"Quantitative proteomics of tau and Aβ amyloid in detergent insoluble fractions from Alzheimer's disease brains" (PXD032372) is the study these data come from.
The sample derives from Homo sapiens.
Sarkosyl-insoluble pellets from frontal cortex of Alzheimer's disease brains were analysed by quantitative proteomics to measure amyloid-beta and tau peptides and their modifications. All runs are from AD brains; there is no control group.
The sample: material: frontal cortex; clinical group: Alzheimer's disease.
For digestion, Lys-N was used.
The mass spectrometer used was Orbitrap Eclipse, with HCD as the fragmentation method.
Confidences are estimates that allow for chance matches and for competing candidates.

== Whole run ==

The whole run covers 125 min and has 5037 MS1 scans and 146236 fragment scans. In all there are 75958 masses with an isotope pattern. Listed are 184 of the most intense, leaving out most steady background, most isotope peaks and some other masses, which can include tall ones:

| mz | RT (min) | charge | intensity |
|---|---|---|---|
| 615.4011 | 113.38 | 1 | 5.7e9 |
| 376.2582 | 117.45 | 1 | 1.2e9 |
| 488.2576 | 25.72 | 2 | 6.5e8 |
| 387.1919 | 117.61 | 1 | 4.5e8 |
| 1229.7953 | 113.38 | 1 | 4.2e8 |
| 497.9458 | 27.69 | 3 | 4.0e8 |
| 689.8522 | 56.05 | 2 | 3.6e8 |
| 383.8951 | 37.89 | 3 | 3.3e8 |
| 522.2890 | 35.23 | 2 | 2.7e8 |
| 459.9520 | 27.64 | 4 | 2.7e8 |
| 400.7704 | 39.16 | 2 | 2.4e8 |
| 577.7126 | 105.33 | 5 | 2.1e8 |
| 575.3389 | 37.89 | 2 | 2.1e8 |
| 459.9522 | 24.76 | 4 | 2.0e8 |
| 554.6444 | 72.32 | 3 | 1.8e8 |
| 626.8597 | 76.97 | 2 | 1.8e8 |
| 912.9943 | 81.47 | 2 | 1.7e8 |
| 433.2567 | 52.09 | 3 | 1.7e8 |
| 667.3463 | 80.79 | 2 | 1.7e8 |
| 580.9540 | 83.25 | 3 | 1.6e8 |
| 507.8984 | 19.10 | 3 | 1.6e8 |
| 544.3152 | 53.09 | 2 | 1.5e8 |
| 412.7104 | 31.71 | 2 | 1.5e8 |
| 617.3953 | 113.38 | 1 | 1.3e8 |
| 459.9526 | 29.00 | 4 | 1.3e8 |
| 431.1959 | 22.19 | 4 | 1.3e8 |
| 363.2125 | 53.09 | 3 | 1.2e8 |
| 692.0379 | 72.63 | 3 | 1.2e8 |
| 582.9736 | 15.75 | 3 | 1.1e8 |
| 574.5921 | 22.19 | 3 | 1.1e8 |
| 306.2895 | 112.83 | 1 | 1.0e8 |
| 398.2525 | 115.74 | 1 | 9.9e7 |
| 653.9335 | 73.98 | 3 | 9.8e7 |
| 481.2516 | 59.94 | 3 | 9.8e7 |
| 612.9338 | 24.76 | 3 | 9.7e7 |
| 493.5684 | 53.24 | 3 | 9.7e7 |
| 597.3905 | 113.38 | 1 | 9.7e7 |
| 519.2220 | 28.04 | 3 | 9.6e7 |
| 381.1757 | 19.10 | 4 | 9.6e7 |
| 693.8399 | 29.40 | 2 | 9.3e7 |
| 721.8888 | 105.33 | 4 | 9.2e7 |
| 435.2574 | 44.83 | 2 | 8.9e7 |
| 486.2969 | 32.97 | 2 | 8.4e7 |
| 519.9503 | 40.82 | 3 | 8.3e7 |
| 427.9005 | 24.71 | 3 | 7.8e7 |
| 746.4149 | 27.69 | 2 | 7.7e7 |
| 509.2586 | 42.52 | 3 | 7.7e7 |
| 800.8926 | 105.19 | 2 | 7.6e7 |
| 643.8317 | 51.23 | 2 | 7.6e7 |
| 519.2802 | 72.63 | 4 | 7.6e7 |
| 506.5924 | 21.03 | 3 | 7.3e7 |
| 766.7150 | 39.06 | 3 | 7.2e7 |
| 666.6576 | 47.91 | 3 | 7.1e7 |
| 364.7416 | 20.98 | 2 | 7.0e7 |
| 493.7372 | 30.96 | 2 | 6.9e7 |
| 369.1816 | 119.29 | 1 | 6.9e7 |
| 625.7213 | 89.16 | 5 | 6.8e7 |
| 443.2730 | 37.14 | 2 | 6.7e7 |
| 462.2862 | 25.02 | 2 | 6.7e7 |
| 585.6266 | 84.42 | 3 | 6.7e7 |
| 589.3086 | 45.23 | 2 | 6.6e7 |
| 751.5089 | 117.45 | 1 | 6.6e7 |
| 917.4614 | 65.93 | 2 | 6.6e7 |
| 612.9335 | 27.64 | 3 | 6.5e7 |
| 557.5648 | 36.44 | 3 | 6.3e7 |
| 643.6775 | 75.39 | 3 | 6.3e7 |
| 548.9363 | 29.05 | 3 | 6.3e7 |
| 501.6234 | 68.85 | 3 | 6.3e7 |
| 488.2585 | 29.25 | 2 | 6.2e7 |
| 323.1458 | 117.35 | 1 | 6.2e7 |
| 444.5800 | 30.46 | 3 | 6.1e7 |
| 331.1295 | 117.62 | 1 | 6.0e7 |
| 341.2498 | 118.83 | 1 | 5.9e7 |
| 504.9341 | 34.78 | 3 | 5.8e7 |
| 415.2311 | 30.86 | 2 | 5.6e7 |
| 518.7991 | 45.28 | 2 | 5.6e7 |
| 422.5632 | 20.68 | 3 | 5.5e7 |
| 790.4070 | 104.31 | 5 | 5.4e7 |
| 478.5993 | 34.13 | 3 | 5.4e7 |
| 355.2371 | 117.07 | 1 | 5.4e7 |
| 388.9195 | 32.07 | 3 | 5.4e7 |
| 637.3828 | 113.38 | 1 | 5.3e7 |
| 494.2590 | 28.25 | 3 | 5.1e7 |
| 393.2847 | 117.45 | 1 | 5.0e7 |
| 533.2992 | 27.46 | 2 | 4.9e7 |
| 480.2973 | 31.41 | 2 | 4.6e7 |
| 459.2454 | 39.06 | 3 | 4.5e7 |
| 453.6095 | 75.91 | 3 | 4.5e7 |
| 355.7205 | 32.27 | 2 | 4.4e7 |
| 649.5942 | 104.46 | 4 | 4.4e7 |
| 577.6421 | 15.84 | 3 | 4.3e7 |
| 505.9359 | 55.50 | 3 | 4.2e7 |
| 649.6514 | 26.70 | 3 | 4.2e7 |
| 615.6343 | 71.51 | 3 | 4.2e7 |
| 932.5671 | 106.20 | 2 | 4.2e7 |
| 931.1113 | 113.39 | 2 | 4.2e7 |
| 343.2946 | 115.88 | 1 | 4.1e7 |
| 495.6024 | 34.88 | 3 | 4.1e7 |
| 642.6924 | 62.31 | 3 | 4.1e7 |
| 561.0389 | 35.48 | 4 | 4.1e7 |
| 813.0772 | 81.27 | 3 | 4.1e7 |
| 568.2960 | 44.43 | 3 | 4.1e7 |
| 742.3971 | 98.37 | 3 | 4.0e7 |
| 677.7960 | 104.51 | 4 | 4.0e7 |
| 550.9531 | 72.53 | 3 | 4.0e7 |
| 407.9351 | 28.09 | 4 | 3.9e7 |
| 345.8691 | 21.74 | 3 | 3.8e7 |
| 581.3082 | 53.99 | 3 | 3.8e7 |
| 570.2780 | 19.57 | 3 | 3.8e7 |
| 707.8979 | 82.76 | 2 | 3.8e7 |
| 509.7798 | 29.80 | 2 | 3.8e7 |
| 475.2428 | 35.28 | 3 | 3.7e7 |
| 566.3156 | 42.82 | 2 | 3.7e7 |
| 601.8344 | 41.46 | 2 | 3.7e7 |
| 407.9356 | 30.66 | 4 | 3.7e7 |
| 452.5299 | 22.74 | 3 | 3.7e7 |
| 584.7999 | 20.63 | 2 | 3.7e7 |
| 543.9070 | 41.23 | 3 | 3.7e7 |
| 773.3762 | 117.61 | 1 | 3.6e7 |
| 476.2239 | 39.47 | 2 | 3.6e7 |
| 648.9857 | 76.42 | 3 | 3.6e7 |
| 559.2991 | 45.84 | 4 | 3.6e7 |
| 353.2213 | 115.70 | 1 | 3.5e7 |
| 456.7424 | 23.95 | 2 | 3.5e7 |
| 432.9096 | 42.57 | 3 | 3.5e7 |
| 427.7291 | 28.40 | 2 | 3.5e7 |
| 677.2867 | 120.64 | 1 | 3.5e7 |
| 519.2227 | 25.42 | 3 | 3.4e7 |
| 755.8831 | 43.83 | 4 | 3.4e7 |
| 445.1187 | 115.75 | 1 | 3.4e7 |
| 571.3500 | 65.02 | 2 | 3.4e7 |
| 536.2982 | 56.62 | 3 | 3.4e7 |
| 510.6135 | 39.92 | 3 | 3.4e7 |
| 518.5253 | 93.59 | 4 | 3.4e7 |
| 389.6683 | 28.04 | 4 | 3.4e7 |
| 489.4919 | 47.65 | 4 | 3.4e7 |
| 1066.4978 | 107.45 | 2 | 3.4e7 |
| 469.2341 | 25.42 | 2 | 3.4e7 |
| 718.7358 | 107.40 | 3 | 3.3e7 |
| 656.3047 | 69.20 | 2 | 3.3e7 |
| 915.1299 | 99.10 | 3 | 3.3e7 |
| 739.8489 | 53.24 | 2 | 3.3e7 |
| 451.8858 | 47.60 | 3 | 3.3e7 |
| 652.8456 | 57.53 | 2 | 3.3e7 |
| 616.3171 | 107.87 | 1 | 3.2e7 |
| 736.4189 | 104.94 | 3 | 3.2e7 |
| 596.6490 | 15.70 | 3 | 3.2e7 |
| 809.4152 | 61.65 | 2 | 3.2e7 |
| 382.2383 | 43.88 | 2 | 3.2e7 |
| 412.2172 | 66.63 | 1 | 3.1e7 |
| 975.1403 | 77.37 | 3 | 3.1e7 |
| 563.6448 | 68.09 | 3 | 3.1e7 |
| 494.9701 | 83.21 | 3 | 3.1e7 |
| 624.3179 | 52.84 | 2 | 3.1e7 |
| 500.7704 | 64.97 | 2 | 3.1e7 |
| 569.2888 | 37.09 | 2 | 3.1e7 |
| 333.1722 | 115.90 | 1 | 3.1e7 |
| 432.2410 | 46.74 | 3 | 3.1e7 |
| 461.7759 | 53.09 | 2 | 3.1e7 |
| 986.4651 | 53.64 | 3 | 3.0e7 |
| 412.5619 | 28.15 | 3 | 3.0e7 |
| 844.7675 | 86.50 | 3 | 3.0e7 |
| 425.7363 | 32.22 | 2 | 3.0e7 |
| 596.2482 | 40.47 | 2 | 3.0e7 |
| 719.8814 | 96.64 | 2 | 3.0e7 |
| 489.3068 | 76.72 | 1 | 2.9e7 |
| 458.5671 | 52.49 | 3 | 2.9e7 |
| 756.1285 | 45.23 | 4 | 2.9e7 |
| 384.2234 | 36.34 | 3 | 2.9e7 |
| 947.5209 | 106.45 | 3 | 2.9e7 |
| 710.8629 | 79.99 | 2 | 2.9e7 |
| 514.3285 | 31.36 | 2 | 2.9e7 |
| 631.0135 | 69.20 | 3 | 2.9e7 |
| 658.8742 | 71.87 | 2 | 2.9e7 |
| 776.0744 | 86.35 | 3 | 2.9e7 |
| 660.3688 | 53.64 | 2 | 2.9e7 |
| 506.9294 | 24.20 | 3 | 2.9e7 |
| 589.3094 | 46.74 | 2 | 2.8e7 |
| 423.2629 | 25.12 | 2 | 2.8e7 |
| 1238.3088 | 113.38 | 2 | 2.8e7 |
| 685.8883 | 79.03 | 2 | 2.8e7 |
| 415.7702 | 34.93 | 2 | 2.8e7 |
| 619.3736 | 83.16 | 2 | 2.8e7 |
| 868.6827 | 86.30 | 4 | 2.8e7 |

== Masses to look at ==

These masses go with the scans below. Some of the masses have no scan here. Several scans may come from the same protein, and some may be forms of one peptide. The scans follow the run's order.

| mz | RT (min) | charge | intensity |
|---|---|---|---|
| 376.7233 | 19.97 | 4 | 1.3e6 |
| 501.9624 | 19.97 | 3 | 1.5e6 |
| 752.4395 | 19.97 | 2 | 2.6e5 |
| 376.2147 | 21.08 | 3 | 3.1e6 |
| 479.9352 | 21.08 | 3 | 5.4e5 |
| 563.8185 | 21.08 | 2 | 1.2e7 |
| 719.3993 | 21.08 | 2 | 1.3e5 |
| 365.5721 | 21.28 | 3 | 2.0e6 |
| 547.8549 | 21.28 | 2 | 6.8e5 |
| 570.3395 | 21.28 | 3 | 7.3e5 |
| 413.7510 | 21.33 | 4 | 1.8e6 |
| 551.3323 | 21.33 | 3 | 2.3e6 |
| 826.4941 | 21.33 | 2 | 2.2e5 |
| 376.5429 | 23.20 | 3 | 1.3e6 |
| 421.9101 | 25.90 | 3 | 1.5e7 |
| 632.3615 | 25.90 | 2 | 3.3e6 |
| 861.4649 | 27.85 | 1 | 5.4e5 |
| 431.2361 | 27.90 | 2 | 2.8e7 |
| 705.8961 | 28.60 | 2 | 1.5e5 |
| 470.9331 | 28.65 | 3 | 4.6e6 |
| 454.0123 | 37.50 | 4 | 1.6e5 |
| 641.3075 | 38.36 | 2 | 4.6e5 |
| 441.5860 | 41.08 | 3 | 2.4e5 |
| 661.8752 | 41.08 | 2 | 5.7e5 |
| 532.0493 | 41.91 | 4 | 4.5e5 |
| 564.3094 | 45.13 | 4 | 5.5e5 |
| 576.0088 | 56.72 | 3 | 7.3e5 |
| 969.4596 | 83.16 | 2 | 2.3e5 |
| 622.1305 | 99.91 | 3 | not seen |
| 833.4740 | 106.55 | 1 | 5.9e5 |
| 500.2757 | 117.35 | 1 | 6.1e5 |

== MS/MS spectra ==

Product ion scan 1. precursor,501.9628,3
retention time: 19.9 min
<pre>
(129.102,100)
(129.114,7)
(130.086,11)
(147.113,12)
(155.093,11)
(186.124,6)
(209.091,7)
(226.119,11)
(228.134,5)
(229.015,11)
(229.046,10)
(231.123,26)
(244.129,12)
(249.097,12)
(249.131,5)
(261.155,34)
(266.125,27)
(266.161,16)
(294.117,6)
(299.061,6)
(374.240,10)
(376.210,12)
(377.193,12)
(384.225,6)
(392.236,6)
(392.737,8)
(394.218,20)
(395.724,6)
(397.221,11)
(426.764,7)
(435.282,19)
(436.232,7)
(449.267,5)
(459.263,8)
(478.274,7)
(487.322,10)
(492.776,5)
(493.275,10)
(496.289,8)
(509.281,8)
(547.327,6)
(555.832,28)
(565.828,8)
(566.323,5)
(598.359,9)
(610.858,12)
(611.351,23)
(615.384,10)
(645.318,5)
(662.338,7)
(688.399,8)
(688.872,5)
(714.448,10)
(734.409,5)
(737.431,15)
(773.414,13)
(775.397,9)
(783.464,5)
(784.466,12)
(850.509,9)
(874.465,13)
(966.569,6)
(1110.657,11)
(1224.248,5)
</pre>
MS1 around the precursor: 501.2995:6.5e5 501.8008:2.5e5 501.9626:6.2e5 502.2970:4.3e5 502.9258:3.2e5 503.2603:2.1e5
Candidate: KHQPGGGKVQIINK (very strong)
From: Microtubule-associated protein tau (MAPT, P10636)
Marked peaks: y1-H2O at 129.102 | y1-NH3 at 130.086 | y1 at 147.113 | int(GK) at 186.124 | int(QP) at 226.119 | int(VQ) at 228.134 | y2-NH3 at 244.129 | b2-NH3 at 249.131 | y2 at 261.155 | int(HQ) at 266.125 | b2 at 266.161 | y3 at 374.240 | b3-H2O at 376.210 | b3-NH3 at 377.193 | b3 at 394.218 | b8^2 at 395.724 | int(PGGGK) at 397.221 | y13^3 at 459.263 | y4 at 487.322 | prec-NH3^3 at 496.289 | b10^2 at 509.281 | y11-NH3^2 at 547.327 | y11^2 at 555.832 | b11^2 at 565.828 | y5-NH3 at 598.359 | y12-NH3^2 at 611.351 | y5 at 615.384 | b7-NH3 at 645.318 | b7 at 662.338 | y13^2 at 688.399 | y6 at 714.448 | b8-NH3 at 773.414 | y11 at 1110.657

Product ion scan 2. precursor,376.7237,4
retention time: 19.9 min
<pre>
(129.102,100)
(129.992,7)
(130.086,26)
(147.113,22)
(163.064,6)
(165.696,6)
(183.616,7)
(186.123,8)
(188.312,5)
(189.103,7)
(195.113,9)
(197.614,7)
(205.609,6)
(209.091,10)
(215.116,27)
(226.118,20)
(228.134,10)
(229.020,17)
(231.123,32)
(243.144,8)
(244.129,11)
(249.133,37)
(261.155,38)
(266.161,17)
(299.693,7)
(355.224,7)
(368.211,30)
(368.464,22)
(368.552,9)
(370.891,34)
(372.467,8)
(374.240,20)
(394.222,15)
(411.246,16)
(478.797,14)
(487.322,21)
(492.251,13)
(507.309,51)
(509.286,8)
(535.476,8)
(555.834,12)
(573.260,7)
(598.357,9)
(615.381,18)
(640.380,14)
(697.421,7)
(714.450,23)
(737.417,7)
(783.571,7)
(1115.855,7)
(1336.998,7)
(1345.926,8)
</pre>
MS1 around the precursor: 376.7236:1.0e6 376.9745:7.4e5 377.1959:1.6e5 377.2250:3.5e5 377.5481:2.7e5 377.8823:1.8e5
Same neutral mass as scan 1, at another charge and at about the same time. Recurring here: scan 1's b10^2, y1, y2, y3, y4, y5, y6 and y11^2.
Candidate: KHQPGGGKVQIINK (very strong)
From: Microtubule-associated protein tau (MAPT, P10636)
Marked peaks: y1-H2O at 129.102 | y1-NH3 at 130.086 | y1 at 147.113 | int(GK) at 186.123 | b3-NH3^2 at 189.103 | b3^2 at 197.614 | int(QP) at 226.118 | int(VQ) at 228.134 | y2-H2O at 243.144 | y2-NH3 at 244.129 | b2-NH3 at 249.133 | y2 at 261.155 | b2 at 266.161 | y11^3 at 370.891 | prec-NH3^4 at 372.467 | y3 at 374.240 | b3 at 394.222 | y9^2 at 478.797 | y4 at 487.322 | y10^2 at 507.309 | b10^2 at 509.286 | y11^2 at 555.834 | y5-NH3 at 598.357 | y5 at 615.381 | y6-NH3 at 697.421 | y6 at 714.450

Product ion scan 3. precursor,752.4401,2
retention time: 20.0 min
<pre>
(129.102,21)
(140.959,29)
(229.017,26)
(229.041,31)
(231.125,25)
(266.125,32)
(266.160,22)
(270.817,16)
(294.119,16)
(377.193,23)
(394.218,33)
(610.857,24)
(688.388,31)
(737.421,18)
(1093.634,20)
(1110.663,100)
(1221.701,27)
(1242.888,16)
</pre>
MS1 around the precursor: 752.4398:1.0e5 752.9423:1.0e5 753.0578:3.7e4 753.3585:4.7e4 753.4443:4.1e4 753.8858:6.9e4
Same neutral mass as scan 1, in a different charge state and at about the same time. Recurring here: that scan's b2, b3, y11 and y13^2.
Candidate: KHQPGGGKVQIINK (weak)
From: Microtubule-associated protein tau (MAPT, P10636), if the peptide is right
Marked peaks: y1-H2O at 129.102 | int(HQ) at 266.125 | b2 at 266.160 | b3-NH3 at 377.193 | b3 at 394.218 | y13^2 at 688.388 | y11-NH3 at 1093.634 | y11 at 1110.663 | y12-NH3 at 1221.701

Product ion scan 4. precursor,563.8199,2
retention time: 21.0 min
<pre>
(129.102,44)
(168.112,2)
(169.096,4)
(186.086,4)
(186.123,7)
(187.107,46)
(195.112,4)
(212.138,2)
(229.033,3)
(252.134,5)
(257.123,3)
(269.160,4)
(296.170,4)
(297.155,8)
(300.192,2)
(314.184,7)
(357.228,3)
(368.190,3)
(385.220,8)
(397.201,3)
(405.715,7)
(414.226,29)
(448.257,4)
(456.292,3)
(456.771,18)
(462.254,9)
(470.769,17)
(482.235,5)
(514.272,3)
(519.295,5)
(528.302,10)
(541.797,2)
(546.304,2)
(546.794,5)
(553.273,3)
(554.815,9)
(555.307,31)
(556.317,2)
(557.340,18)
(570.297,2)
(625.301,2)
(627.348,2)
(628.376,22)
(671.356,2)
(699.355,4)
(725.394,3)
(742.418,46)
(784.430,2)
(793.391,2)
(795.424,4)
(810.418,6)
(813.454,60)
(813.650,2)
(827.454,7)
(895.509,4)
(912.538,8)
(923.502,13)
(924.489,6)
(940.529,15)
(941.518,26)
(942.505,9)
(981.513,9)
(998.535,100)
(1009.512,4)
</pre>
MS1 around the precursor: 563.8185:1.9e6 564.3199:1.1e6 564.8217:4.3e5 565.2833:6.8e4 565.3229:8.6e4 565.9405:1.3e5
Candidate: KGQANATRIPA (very strong)
From: Microtubule-associated protein tau (MAPT, P10636)
Marked peaks: b2-H2O at 168.112 | b2-NH3 at 169.096 | int(GQ) at 186.086 | b2 at 186.123 | y2 at 187.107 | int(GQA) at 257.123 | b3-H2O at 296.170 | b3-NH3 at 297.155 | y3 at 300.192 | b3 at 314.184 | b4-NH3 at 368.190 | b4 at 385.220 | b8-NH3^2 at 405.715 | b8^2 at 414.226 | y4 at 456.292 | b9-NH3^2 at 462.254 | b9^2 at 470.769 | b5-NH3 at 482.235 | b10^2 at 519.295 | b6-NH3 at 553.273 | prec-H2O^2 at 554.815 | prec-NH3^2 at 555.307 | y5 at 557.340 | b6 at 570.297 | y6 at 628.376 | y7-NH3 at 725.394 | y7 at 742.418 | b8-NH3 at 810.418 | y8 at 813.454 | b8 at 827.454 | a9 at 912.538 | b9-NH3 at 923.502 | y9-NH3 at 924.489 | b9 at 940.529 | y9 at 941.518 | y10-NH3 at 981.513 | y10 at 998.535

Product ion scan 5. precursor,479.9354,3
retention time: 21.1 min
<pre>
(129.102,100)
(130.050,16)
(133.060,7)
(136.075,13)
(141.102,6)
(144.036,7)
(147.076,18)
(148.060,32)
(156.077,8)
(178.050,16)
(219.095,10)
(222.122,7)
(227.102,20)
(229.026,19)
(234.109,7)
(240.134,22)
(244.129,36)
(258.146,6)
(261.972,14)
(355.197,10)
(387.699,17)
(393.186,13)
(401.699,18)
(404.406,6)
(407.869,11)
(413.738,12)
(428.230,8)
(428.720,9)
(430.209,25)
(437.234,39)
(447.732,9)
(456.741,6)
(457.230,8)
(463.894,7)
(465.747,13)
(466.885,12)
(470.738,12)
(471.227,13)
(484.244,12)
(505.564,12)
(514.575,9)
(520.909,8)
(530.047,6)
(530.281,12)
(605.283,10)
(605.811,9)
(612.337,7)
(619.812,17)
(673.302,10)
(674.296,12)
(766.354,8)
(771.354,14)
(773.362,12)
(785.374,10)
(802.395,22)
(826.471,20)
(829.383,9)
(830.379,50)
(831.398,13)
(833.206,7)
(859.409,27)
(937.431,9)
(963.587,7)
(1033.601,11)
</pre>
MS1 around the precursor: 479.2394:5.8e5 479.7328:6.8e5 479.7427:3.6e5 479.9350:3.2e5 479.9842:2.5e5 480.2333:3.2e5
Candidate: KEPEKPAKPLTAE (very strong)
From: Stromal membrane-associated protein 1 (SMAP1, Q8IYB5)
Marked peaks: y1-H2O at 130.050 | y1 at 148.060 | y2 at 219.095 | b4-NH3^2 at 234.109 | b2-H2O at 240.134 | b2 at 258.146 | b3 at 355.197 | y8^2 at 413.738 | b4 at 484.244 | y5 at 530.281 | b5 at 612.337 | y8 at 826.471

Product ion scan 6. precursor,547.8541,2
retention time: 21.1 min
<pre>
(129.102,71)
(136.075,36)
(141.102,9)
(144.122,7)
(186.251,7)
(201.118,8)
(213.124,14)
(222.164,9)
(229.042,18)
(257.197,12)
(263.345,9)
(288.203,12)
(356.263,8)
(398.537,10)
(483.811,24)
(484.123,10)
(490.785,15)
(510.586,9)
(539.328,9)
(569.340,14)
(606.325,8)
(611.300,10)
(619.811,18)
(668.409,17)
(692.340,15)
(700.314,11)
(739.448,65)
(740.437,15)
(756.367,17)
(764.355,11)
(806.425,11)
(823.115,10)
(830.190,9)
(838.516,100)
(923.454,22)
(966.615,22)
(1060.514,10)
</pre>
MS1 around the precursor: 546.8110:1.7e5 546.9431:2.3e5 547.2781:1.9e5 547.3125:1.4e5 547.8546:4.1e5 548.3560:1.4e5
Candidate: KKVAVVRTPP (very strong)
From: Microtubule-associated protein tau (MAPT, P10636)
Marked peaks: y2 at 213.124 | b2 at 257.197 | b3 at 356.263 | y9^2 at 483.811 | y5 at 569.340 | y6 at 668.409 | y7 at 739.448 | y8 at 838.516 | y9 at 966.615

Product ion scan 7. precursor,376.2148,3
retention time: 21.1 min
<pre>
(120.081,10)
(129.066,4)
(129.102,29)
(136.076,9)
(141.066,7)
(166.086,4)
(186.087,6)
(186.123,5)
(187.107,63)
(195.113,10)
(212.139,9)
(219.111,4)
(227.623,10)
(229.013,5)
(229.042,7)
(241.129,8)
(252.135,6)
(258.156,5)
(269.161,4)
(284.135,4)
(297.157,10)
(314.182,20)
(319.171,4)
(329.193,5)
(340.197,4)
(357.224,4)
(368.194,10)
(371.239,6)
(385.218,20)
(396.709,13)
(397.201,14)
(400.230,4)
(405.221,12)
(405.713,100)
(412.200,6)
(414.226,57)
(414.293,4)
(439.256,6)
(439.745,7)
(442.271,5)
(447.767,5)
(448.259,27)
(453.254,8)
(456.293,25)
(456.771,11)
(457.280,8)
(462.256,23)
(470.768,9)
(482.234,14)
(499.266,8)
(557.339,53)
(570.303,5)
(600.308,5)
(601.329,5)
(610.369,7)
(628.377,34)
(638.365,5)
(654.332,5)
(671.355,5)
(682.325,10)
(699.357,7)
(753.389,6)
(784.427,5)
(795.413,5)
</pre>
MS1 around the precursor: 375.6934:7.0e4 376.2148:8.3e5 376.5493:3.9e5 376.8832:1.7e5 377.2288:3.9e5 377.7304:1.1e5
The same neutral mass as scan 4, at another charge and at about the same time. Shared peaks include that scan's b4, b6, b8^2, b9^2, y2, y4, y5 and y6.
Candidate: KGQANATRIPA (very strong)
From: Microtubule-associated protein tau (MAPT, P10636)
Marked peaks: int(GQ) at 186.087 | b2 at 186.123 | y2 at 187.107 | b5-H2O^2 at 241.129 | int(TR) at 258.156 | b3-NH3 at 297.157 | b3 at 314.182 | int(ATR) at 329.193 | a4 at 357.224 | b4-NH3 at 368.194 | int(TRI) at 371.239 | b4 at 385.218 | b8-H2O^2 at 405.221 | b8-NH3^2 at 405.713 | b8^2 at 414.226 | y4 at 456.293 | b9-NH3^2 at 462.256 | b9^2 at 470.768 | b5-NH3 at 482.234 | b5 at 499.266 | y5 at 557.339 | b6 at 570.303 | y6-H2O at 610.369 | y6 at 628.377

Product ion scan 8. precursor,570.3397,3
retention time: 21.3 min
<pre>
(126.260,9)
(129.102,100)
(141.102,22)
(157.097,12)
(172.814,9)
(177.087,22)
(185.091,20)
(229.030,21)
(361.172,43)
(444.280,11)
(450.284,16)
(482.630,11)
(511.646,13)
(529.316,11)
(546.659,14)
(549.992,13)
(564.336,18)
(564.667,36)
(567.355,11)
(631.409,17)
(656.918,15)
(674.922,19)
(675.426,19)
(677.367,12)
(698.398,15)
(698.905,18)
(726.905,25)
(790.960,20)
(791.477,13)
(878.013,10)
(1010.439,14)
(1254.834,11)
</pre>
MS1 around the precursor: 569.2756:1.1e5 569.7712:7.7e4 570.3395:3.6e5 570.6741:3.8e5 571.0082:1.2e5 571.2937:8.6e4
Candidate: KK(+57.02)VAVVRTPPKSPSSA (very weak) / KKVAVVRTPPK(+57.02)SPSSA (very weak)
Positional isomers that this scan does not fully resolve.
From: Microtubule-associated protein tau (MAPT, P10636), if the peptide is right
Marked peaks, taking the likeliest candidate: y2 at 177.087 | y4 at 361.172 | prec-H2O^3 at 564.336 | prec-NH3^3 at 564.667 | b10^2 at 567.355 | b11^2 at 631.409 | b12^2 at 674.922 | b12^2 iso1 at 675.426 | y14^2 at 698.398 | y14^2 iso1 at 698.905 | y15^2 at 790.960

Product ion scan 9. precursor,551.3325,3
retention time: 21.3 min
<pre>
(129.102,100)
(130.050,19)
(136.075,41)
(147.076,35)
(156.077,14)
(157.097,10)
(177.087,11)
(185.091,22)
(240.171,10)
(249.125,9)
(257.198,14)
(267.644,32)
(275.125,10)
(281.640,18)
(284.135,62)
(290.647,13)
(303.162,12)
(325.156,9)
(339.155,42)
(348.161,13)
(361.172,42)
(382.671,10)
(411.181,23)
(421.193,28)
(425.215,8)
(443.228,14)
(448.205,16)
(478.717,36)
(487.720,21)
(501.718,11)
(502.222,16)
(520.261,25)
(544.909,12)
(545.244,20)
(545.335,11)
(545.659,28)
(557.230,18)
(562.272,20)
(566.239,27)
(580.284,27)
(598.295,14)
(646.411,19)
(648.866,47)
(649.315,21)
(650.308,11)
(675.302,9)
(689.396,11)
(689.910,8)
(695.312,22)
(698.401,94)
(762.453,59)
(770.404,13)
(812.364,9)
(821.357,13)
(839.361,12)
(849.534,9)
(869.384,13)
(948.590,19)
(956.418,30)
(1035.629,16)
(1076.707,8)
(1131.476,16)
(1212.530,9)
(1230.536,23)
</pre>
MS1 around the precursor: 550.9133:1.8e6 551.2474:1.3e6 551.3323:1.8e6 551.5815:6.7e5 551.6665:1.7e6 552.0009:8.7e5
Against scan 6, this peptide measures about 557.28 Da heavier. Shared peaks include scan 6's b2. Shifted by that mass, divided by the ion's charge: that scan's y2 to 770.404 (y8 here), y9^2 to 762.453 (y15^2 here).
Candidate: KKVAVVRTPPKSPSSA (very strong)
From: Microtubule-associated protein tau (MAPT, P10636)
Marked peaks: b2^2 at 129.102 | y2 at 177.087 | b2-NH3 at 240.171 | b2 at 257.198 | y4 at 361.172 | y5 at 448.205 | prec-H2O^3 at 545.335 | prec-NH3^3 at 545.659 | b12^2 at 646.411 | y13^2 at 648.866 | y14-H2O^2 at 689.396 | y14^2 at 698.401 | y15^2 at 762.453 | y8 at 770.404 | b10 at 1076.707

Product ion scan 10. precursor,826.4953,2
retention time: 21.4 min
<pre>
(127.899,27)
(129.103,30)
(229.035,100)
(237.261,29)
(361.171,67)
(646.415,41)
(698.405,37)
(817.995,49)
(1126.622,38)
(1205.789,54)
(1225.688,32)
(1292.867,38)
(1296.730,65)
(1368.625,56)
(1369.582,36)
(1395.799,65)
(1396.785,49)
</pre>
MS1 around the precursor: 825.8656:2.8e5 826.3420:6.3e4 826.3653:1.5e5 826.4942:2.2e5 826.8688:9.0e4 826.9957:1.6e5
The same neutral mass as scan 9, at another charge and at about the same time. Shared peaks include that scan's b12^2, y4 and y14^2.
Candidate: KKVAVVRTPPKSPSSA (strong)
From: Microtubule-associated protein tau (MAPT, P10636)
Marked peaks: y4 at 361.171 | b12^2 at 646.415 | y14^2 at 698.405 | y11 at 1126.622 | y12 at 1225.688 | y13 at 1296.730 | y14 at 1395.799

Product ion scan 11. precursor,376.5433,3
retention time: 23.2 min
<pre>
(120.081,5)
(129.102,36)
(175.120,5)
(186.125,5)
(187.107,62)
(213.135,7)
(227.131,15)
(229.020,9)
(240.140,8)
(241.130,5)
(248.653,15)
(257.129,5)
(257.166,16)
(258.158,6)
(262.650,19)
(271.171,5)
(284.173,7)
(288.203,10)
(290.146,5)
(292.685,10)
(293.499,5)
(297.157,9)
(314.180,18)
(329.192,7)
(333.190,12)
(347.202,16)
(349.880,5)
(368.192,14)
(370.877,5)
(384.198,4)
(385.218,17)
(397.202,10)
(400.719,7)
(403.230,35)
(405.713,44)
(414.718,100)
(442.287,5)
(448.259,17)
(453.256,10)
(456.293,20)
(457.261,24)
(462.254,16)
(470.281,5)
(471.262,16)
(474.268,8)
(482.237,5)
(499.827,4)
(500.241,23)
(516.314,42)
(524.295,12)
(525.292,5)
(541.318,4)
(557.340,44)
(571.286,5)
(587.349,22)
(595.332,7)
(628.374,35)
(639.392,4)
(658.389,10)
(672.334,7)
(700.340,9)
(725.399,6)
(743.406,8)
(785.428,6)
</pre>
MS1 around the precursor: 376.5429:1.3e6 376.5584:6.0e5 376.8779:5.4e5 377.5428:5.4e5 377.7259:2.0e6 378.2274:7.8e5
Against scan 4, this peptide measures about 0.98 Da heavier. The peaks in common include scan 4's b2, b3, b4, y2, y4, y5 and y6. Moved by the same mass, divided by the ion's charge: scan 4's b6 to 571.286, b8^2 to 414.718, b9^2 to 471.262, y7 to 743.406.
Candidate: KGQAN(+0.98)ATRIPA (very strong)
From: Microtubule-associated protein tau (MAPT, P10636)
Marked peaks: b2 at 186.125 | y2 at 187.107 | int(TR) at 258.158 | b3-NH3 at 297.157 | b3 at 314.180 | int(ATR) at 329.192 | b4-NH3 at 368.192 | b4 at 385.218 | b8-H2O^2 at 405.713 | b8^2 at 414.718 | y4 at 456.293 | b9-H2O^2 at 462.254 | b9^2 at 471.262 | b5-H2O at 482.237 | b5 at 500.241 | y5 at 557.340 | b6 at 571.286 | y6 at 628.374 | b7 at 672.334 | y7-H2O at 725.399 | y7 at 743.406

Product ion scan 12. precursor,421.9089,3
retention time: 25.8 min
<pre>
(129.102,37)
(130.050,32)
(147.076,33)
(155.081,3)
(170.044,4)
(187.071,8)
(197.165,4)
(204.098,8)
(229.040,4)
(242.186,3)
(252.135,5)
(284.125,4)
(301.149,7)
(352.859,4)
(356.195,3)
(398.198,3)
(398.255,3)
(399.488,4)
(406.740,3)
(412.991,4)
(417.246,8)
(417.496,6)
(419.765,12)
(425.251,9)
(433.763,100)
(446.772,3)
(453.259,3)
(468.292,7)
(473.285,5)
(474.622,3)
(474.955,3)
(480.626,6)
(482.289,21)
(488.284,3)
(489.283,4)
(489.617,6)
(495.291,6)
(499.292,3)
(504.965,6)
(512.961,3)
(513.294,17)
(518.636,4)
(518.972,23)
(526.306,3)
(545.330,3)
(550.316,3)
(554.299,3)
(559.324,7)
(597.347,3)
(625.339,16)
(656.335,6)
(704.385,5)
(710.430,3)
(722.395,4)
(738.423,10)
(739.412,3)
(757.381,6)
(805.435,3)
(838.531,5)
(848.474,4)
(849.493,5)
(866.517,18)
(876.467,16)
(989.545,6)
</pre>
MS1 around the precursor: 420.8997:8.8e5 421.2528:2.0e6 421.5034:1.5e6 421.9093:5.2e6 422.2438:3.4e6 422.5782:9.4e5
Candidate: KIATPRGAAPPGQ (strong)
From: Microtubule-associated protein tau (MAPT, P10636)
Marked peaks: y1-NH3 at 130.050 | y1 at 147.076 | int(PG) at 155.081 | y2-NH3 at 187.071 | y2 at 204.098 | b2 at 242.186 | int(PPG) at 252.135 | y3-NH3 at 284.125 | y3 at 301.149 | b9-NH3^2 at 425.251 | b9^2 at 433.763 | int(PRGAA) at 453.259 | b10-H2O^2 at 473.285 | b10^2 at 482.289 | b12-H2O^2 at 550.316 | b12^2 at 559.324 | b9-NH3 at 849.493 | b9 at 866.517

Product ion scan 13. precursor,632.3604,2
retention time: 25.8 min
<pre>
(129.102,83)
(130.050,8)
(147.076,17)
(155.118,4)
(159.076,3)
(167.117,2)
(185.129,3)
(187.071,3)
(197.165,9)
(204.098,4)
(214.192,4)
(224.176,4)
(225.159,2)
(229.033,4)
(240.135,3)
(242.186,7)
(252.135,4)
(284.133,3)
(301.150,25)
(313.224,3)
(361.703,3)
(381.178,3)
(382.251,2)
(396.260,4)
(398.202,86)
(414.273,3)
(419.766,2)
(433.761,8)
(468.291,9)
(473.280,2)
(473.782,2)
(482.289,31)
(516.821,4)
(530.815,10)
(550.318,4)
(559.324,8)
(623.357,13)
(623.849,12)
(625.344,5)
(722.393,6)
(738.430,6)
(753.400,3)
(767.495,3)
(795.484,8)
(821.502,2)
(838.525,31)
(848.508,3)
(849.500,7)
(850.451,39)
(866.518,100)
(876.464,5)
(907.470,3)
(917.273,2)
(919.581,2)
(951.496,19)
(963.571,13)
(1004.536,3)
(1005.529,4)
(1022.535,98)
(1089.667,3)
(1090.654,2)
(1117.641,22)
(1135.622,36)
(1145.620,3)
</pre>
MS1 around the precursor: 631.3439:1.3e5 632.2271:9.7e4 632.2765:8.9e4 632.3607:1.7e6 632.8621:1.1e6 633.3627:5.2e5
Same neutral mass as scan 12, at another charge and at about the same time. The peaks in common include scan 12's b2, b9, b9^2, b10^2, b12^2, y1, y2 and y3.
Candidate: KIATPRGAAPPGQ (very strong)
From: Microtubule-associated protein tau (MAPT, P10636)
Marked peaks: y1-NH3 at 130.050 | y1 at 147.076 | int(IA) at 185.129 | y2-NH3 at 187.071 | y2 at 204.098 | a2 at 214.192 | b2-H2O at 224.176 | b2-NH3 at 225.159 | int(AAP) at 240.135 | b2 at 242.186 | int(PPG) at 252.135 | y3 at 301.150 | b3 at 313.224 | y4-NH3 at 381.178 | b4-H2O at 396.260 | y4 at 398.202 | b4 at 414.273 | b9^2 at 433.761 | b10-H2O^2 at 473.280 | b10-NH3^2 at 473.782 | b10^2 at 482.289 | b11^2 at 530.815 | b12-H2O^2 at 550.318 | b12^2 at 559.324 | prec-H2O^2 at 623.357 | prec-NH3^2 at 623.849 | y8 at 753.400 | b8 at 795.484 | a9 at 838.525 | b9-H2O at 848.508 | b9-NH3 at 849.500 | y9 at 850.451 | b9 at 866.518 | y10 at 951.496 | b10 at 963.571 | y11-H2O at 1004.536 | y11 at 1022.535 | b12 at 1117.641 | y12 at 1135.622

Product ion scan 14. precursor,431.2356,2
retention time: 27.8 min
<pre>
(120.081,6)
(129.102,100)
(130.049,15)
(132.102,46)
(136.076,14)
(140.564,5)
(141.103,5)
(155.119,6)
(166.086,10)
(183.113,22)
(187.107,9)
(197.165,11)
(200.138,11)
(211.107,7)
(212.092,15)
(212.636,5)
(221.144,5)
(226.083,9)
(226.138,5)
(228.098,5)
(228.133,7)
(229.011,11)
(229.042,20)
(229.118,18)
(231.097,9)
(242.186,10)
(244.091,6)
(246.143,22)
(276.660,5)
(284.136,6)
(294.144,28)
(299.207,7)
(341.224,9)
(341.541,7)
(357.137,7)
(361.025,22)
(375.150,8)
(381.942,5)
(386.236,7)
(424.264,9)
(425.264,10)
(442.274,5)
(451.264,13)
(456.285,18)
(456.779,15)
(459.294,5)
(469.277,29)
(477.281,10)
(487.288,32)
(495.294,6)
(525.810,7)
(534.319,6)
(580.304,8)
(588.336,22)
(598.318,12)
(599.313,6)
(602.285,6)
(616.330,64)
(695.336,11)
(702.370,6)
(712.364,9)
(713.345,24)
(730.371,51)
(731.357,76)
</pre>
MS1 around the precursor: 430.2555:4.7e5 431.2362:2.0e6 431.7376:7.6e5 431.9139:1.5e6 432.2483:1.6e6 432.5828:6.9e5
Candidate: KIGSTENL (very strong)
From: Microtubule-associated protein tau (MAPT, P10636) (or a close relative)
Marked peaks: y1 at 132.102 | y2-H2O at 228.133 | y2-NH3 at 229.118 | b2 at 242.186 | y2 at 246.143 | b3 at 299.207 | int(GSTE) at 375.150 | b4 at 386.236 | a5 at 459.294 | b5-H2O at 469.277 | b5 at 487.288 | a6 at 588.336 | b6-H2O at 598.318 | y6-H2O at 602.285 | b6 at 616.330 | b7-H2O at 712.364 | b7-NH3 at 713.345 | b7 at 730.371

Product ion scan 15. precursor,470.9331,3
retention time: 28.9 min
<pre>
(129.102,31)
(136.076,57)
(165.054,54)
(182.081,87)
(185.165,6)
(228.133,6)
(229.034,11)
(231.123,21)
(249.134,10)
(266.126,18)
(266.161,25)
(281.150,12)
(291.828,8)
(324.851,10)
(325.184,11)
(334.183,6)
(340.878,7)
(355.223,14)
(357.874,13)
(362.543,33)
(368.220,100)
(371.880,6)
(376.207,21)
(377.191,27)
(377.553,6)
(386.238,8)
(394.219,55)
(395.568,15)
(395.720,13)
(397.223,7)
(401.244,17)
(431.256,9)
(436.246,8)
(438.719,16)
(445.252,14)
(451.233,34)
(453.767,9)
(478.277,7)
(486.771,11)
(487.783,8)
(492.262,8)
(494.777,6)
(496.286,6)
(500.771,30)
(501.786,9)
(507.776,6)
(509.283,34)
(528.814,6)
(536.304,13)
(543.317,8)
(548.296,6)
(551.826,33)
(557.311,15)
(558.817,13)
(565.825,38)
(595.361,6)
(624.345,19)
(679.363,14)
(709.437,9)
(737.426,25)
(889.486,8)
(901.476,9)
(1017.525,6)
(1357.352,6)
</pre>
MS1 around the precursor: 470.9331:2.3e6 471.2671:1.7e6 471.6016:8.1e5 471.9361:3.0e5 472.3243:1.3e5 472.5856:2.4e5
Candidate: KHQPGGGKVQIVY (very strong)
From: a variant or close relative of Microtubule-associated protein tau (MAPT, P10636)
Marked peaks: immonium Y at 136.076 | y1 at 182.081 | b2-NH3 at 249.134 | b2 at 266.161 | y2 at 281.150 | b3-H2O at 376.207 | b3-NH3 at 377.191 | b3 at 394.219 | b8^2 at 395.720 | b9-H2O^2 at 436.246 | b9^2 at 445.252 | int(PGGGKV) at 496.286 | b10-NH3^2 at 500.771 | b10^2 at 509.283 | b5 at 548.296 | b11-NH3^2 at 557.311 | b11^2 at 565.825

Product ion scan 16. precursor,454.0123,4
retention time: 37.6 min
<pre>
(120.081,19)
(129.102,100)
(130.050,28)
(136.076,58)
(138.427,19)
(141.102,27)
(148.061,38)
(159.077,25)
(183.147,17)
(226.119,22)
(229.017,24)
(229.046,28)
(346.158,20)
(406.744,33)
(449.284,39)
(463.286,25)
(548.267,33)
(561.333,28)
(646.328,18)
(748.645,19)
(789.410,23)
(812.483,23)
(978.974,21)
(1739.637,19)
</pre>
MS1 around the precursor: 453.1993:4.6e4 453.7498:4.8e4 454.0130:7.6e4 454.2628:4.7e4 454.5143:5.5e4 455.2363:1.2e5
Candidate: KVVARSGNIVAGIANESK (weak)
From: GMP synthase [glutamine-hydrolyzing] (GMPS, P49915), if the peptide is right
Marked peaks: y1-H2O at 129.102 | y3-NH3 at 346.158 | b8^2 at 406.744 | b9^2 at 463.286 | y5 at 548.267 | y8 at 789.410 | b8 at 812.483

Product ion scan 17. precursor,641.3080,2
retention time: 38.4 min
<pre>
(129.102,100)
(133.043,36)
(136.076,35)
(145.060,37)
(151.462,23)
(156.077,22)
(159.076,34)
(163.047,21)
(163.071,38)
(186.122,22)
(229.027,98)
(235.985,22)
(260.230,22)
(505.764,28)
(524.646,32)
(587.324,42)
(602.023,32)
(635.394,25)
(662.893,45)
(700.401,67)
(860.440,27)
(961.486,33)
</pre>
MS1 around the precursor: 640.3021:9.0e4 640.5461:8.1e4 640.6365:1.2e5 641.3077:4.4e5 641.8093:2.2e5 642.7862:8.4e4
Candidate: KSSGLNLC(+57.02)TGTGS (strong)
From: NAD kinase 2, mitochondrial (NADK2, Q4G0N4)
Marked peaks: immonium C(cam) at 133.043 | y2-H2O at 145.060 | y2 at 163.071 | b6 at 587.324 | b7 at 700.401 | b8 at 860.440 | b9 at 961.486

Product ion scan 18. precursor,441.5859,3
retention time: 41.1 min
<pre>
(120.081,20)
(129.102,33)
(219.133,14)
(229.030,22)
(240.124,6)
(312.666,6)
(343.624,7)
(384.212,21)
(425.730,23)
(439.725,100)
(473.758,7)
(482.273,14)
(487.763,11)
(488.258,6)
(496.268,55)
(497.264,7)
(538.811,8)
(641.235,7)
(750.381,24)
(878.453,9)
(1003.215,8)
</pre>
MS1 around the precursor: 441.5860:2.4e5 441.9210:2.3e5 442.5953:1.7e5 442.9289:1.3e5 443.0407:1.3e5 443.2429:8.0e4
Candidate: KLNEQHQLILS (strong)
From: Stromal membrane-associated protein 1 (SMAP1, Q8IYB5)
Marked peaks: y2 at 219.133 | b7^2 at 439.725 | b8^2 at 496.268 | b6 at 750.381

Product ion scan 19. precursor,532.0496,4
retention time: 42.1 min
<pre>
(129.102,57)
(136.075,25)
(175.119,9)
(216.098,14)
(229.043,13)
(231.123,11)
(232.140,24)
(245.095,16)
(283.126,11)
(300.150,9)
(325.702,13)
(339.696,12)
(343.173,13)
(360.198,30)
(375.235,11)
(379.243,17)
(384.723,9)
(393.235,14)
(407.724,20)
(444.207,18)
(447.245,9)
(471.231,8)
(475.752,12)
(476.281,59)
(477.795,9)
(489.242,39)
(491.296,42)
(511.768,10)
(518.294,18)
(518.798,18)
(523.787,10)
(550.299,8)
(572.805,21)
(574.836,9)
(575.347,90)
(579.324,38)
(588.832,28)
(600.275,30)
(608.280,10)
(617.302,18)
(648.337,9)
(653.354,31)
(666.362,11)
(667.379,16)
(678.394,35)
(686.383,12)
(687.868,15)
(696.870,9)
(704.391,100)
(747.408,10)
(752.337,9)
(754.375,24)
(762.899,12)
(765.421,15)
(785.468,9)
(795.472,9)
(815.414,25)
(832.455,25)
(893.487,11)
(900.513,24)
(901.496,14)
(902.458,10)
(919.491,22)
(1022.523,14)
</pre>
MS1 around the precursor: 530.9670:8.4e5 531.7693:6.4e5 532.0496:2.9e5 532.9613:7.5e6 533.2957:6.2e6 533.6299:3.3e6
Candidate: KSRLQTAPVPM(+15.99)PDLKNVKS (strong)
From: Microtubule-associated protein tau (MAPT, P10636)
Marked peaks: b7-NH3^2 at 384.723 | b7^2 at 393.235 | b9^2 at 491.296 | y10^2 at 572.805 | y5 at 575.347 | b12-NH3^2 at 653.354 | y18^3 at 666.362 | b7 at 785.468 | y8 at 900.513
Probably co-isolated: KHIAEVSQEVTRSL, 3+, precursor 532.96. Ions: y3 at 375.235 | b3 at 379.243 | y4 at 476.281 | b5 at 579.324 | b6 at 678.394 | y6 at 704.391 | b7 at 765.421 | y7 at 832.455 | b8 at 893.487 | b9 at 1022.523

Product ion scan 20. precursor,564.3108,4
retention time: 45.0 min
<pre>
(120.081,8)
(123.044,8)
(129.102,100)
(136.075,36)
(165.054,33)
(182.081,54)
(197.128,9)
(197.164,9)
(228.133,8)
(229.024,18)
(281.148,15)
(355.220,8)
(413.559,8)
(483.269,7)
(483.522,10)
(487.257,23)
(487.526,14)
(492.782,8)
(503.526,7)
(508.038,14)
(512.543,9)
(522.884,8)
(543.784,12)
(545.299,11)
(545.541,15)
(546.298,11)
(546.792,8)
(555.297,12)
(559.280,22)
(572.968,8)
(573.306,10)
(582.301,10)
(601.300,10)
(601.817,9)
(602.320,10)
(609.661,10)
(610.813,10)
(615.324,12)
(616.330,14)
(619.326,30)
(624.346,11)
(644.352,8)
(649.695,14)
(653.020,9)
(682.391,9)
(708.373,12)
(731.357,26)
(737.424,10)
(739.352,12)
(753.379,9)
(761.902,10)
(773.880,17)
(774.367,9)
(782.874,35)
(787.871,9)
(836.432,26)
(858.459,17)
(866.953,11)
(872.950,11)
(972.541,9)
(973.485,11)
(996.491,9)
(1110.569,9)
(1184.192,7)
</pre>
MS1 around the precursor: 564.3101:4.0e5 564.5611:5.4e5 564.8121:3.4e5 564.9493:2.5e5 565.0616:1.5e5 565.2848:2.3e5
Compared with scan 15, this peptide measures about 843.44 Da heavier. Recurring here: that scan's y1 and y2. Moved by the same mass, divided by the ion's charge: scan 15's b9^2 to 866.953 (b17^2 here).
Candidate: KIGSTEN(+0.98)LKHQPGGGKVQIVY (very strong)
From: a variant or close relative of Microtubule-associated protein tau (MAPT, P10636)
Marked peaks: immonium Y at 136.075 | y1 at 182.081 | y2 at 281.148 | b16^3 at 545.299 | b10-H2O^2 at 546.298 | b10-NH3^2 at 546.792 | b10^2 at 555.297 | b11-NH3^2 at 610.813 | b6 at 616.330 | b11^2 at 619.326 | b7 at 731.357 | b15^2 at 753.379 | b17-NH3^2 at 858.459 | b17^2 at 866.953 | b9 at 972.541

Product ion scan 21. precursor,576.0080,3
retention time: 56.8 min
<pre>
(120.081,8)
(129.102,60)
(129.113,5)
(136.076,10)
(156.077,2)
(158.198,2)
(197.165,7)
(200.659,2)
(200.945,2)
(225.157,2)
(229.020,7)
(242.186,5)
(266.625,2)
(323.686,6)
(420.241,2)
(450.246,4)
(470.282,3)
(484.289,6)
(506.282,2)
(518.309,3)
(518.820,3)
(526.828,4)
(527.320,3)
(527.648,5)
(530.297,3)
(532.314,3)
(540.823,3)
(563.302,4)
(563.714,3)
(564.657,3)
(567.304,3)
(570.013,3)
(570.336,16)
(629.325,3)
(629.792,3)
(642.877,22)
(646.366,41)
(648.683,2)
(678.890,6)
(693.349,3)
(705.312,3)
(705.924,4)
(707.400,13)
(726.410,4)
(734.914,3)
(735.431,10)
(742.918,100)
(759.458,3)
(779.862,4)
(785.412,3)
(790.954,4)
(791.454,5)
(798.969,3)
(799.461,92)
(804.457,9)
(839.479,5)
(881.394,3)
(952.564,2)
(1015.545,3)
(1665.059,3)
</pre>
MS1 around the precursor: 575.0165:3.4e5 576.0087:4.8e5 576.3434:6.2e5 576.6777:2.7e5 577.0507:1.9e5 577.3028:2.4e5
Candidate: KLAEIRQQIPVFRQ (very strong)
From: Omega-amidase NIT2 (NIT2, Q9NQR4)
Marked peaks: immonium F at 120.081 | immonium R at 129.113 | b2-NH3 at 225.157 | b2 at 242.186 | y5^2 at 323.686 | y3 at 450.246 | b8^2 at 484.289 | b9-NH3^2 at 532.314 | b9^2 at 540.823 | prec-H2O^3 at 570.013 | prec-NH3^3 at 570.336 | y10^2 at 642.877 | y5 at 646.366 | y11^2 at 707.400 | y12^2 at 742.918 | y6 at 759.458 | y13-NH3^2 at 790.954 | y13-NH3^2 iso1 at 791.454 | y13^2 at 799.461

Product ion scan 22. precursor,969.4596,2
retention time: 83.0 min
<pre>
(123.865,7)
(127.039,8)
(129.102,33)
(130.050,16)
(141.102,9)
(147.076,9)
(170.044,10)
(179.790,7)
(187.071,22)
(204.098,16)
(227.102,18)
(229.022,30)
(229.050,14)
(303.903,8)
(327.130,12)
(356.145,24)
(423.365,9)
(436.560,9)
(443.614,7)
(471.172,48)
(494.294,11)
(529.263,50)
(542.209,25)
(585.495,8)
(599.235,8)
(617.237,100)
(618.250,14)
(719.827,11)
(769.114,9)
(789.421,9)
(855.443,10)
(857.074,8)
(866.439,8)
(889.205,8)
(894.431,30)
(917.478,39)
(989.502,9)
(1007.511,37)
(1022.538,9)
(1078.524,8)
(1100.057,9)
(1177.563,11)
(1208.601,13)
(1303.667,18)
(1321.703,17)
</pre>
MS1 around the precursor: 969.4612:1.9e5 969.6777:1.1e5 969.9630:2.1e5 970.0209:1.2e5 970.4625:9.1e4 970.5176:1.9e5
Candidate: KEC(+57.02)SIYLIGGSIPEEDAG (strong)
From: Omega-amidase NIT2 (NIT2, Q9NQR4)
Marked peaks: y2 at 147.076 | int(PEE) at 356.145 | int(PEED) at 471.172 | int(PEEDA) at 542.209 | y6-H2O at 599.235 | y6 at 617.237 | a7 at 866.439 | b7 at 894.431 | b8-H2O at 989.502 | b8 at 1007.511 | b11 at 1208.601 | b12-H2O at 1303.667 | b12 at 1321.703

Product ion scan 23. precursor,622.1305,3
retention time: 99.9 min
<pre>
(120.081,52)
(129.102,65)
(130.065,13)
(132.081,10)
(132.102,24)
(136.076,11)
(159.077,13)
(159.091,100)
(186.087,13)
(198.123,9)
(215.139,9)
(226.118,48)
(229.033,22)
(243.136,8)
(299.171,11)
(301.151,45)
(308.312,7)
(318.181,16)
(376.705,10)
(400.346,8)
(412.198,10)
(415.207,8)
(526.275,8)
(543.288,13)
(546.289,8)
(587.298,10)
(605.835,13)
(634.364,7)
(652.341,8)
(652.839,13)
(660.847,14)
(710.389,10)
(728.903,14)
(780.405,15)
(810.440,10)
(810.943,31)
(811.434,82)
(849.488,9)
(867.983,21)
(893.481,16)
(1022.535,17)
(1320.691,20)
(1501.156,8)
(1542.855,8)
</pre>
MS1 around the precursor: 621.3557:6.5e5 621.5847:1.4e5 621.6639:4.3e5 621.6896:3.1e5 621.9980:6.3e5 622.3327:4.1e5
Candidate: not identified

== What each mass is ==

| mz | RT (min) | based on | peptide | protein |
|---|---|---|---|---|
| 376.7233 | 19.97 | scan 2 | KHQPGGGKVQIINK | MAPT |
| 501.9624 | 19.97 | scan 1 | KHQPGGGKVQIINK | MAPT |
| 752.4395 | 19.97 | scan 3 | KHQPGGGKVQIINK (uncertain) | MAPT, if the peptide is right |
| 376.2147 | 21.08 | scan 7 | KGQANATRIPA | MAPT |
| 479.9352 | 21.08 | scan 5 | KEPEKPAKPLTAE | SMAP1 |
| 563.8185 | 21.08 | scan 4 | KGQANATRIPA | MAPT |
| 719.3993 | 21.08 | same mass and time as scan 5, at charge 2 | KEPEKPAKPLTAE | SMAP1 |
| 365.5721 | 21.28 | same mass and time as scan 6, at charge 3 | KKVAVVRTPP | MAPT |
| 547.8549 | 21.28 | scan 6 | KKVAVVRTPP | MAPT |
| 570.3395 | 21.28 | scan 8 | KK(+57.02)VAVVRTPPKSPSSA (only a guess) | MAPT, if the peptide is right |
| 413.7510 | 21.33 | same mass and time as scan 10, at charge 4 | KKVAVVRTPPKSPSSA | MAPT |
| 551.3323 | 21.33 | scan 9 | KKVAVVRTPPKSPSSA | MAPT |
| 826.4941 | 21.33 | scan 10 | KKVAVVRTPPKSPSSA | MAPT |
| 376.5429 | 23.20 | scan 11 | KGQAN(+0.98)ATRIPA | MAPT |
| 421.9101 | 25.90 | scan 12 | KIATPRGAAPPGQ | MAPT |
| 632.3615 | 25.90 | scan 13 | KIATPRGAAPPGQ | MAPT |
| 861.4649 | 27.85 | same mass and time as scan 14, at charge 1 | KIGSTENL | MAPT (or a close relative) |
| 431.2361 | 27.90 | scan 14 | KIGSTENL | MAPT (or a close relative) |
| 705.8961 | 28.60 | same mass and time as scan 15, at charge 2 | KHQPGGGKVQIVY | a variant or close relative of MAPT |
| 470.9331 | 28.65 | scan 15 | KHQPGGGKVQIVY | a variant or close relative of MAPT |
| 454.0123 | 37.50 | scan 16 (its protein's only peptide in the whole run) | KVVARSGNIVAGIANESK (uncertain) | GMPS, if the peptide is right (rests on one peptide) |
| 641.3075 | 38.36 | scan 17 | KSSGLNLC(+57.02)TGTGS | NADK2 |
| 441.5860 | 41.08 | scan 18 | KLNEQHQLILS | SMAP1 |
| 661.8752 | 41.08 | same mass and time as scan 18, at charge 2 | KLNEQHQLILS | SMAP1 |
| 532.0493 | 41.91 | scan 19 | KSRLQTAPVPM(+15.99)PDLKNVKS | MAPT |
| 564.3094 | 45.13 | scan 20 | KIGSTEN(+0.98)LKHQPGGGKVQIVY | a variant or close relative of MAPT |
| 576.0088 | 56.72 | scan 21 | KLAEIRQQIPVFRQ | NIT2 |
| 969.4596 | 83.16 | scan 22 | KEC(+57.02)SIYLIGGSIPEEDAG | NIT2 |
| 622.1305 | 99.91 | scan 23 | unassigned | - |
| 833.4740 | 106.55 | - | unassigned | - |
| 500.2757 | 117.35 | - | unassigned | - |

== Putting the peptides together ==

- Scans 1, 2, 4, 6, 7, 9, 10, 11, 12, 13, 14, 15, 19 and 20: 9 peptides of Microtubule-associated protein tau (MAPT, P10636) or of its close relatives. Scans 3 and 8 may belong here too.
- Scans 5 and 18: 2 peptides of Stromal membrane-associated protein 1 (SMAP1, Q8IYB5). These scans cover residues 12-22 and 179-191 of its 467 residues.
- Scans 21 and 22: 2 peptides of Omega-amidase NIT2 (NIT2, Q9NQR4). These scans cover residues 74-91 and 250-263 of its 276 residues.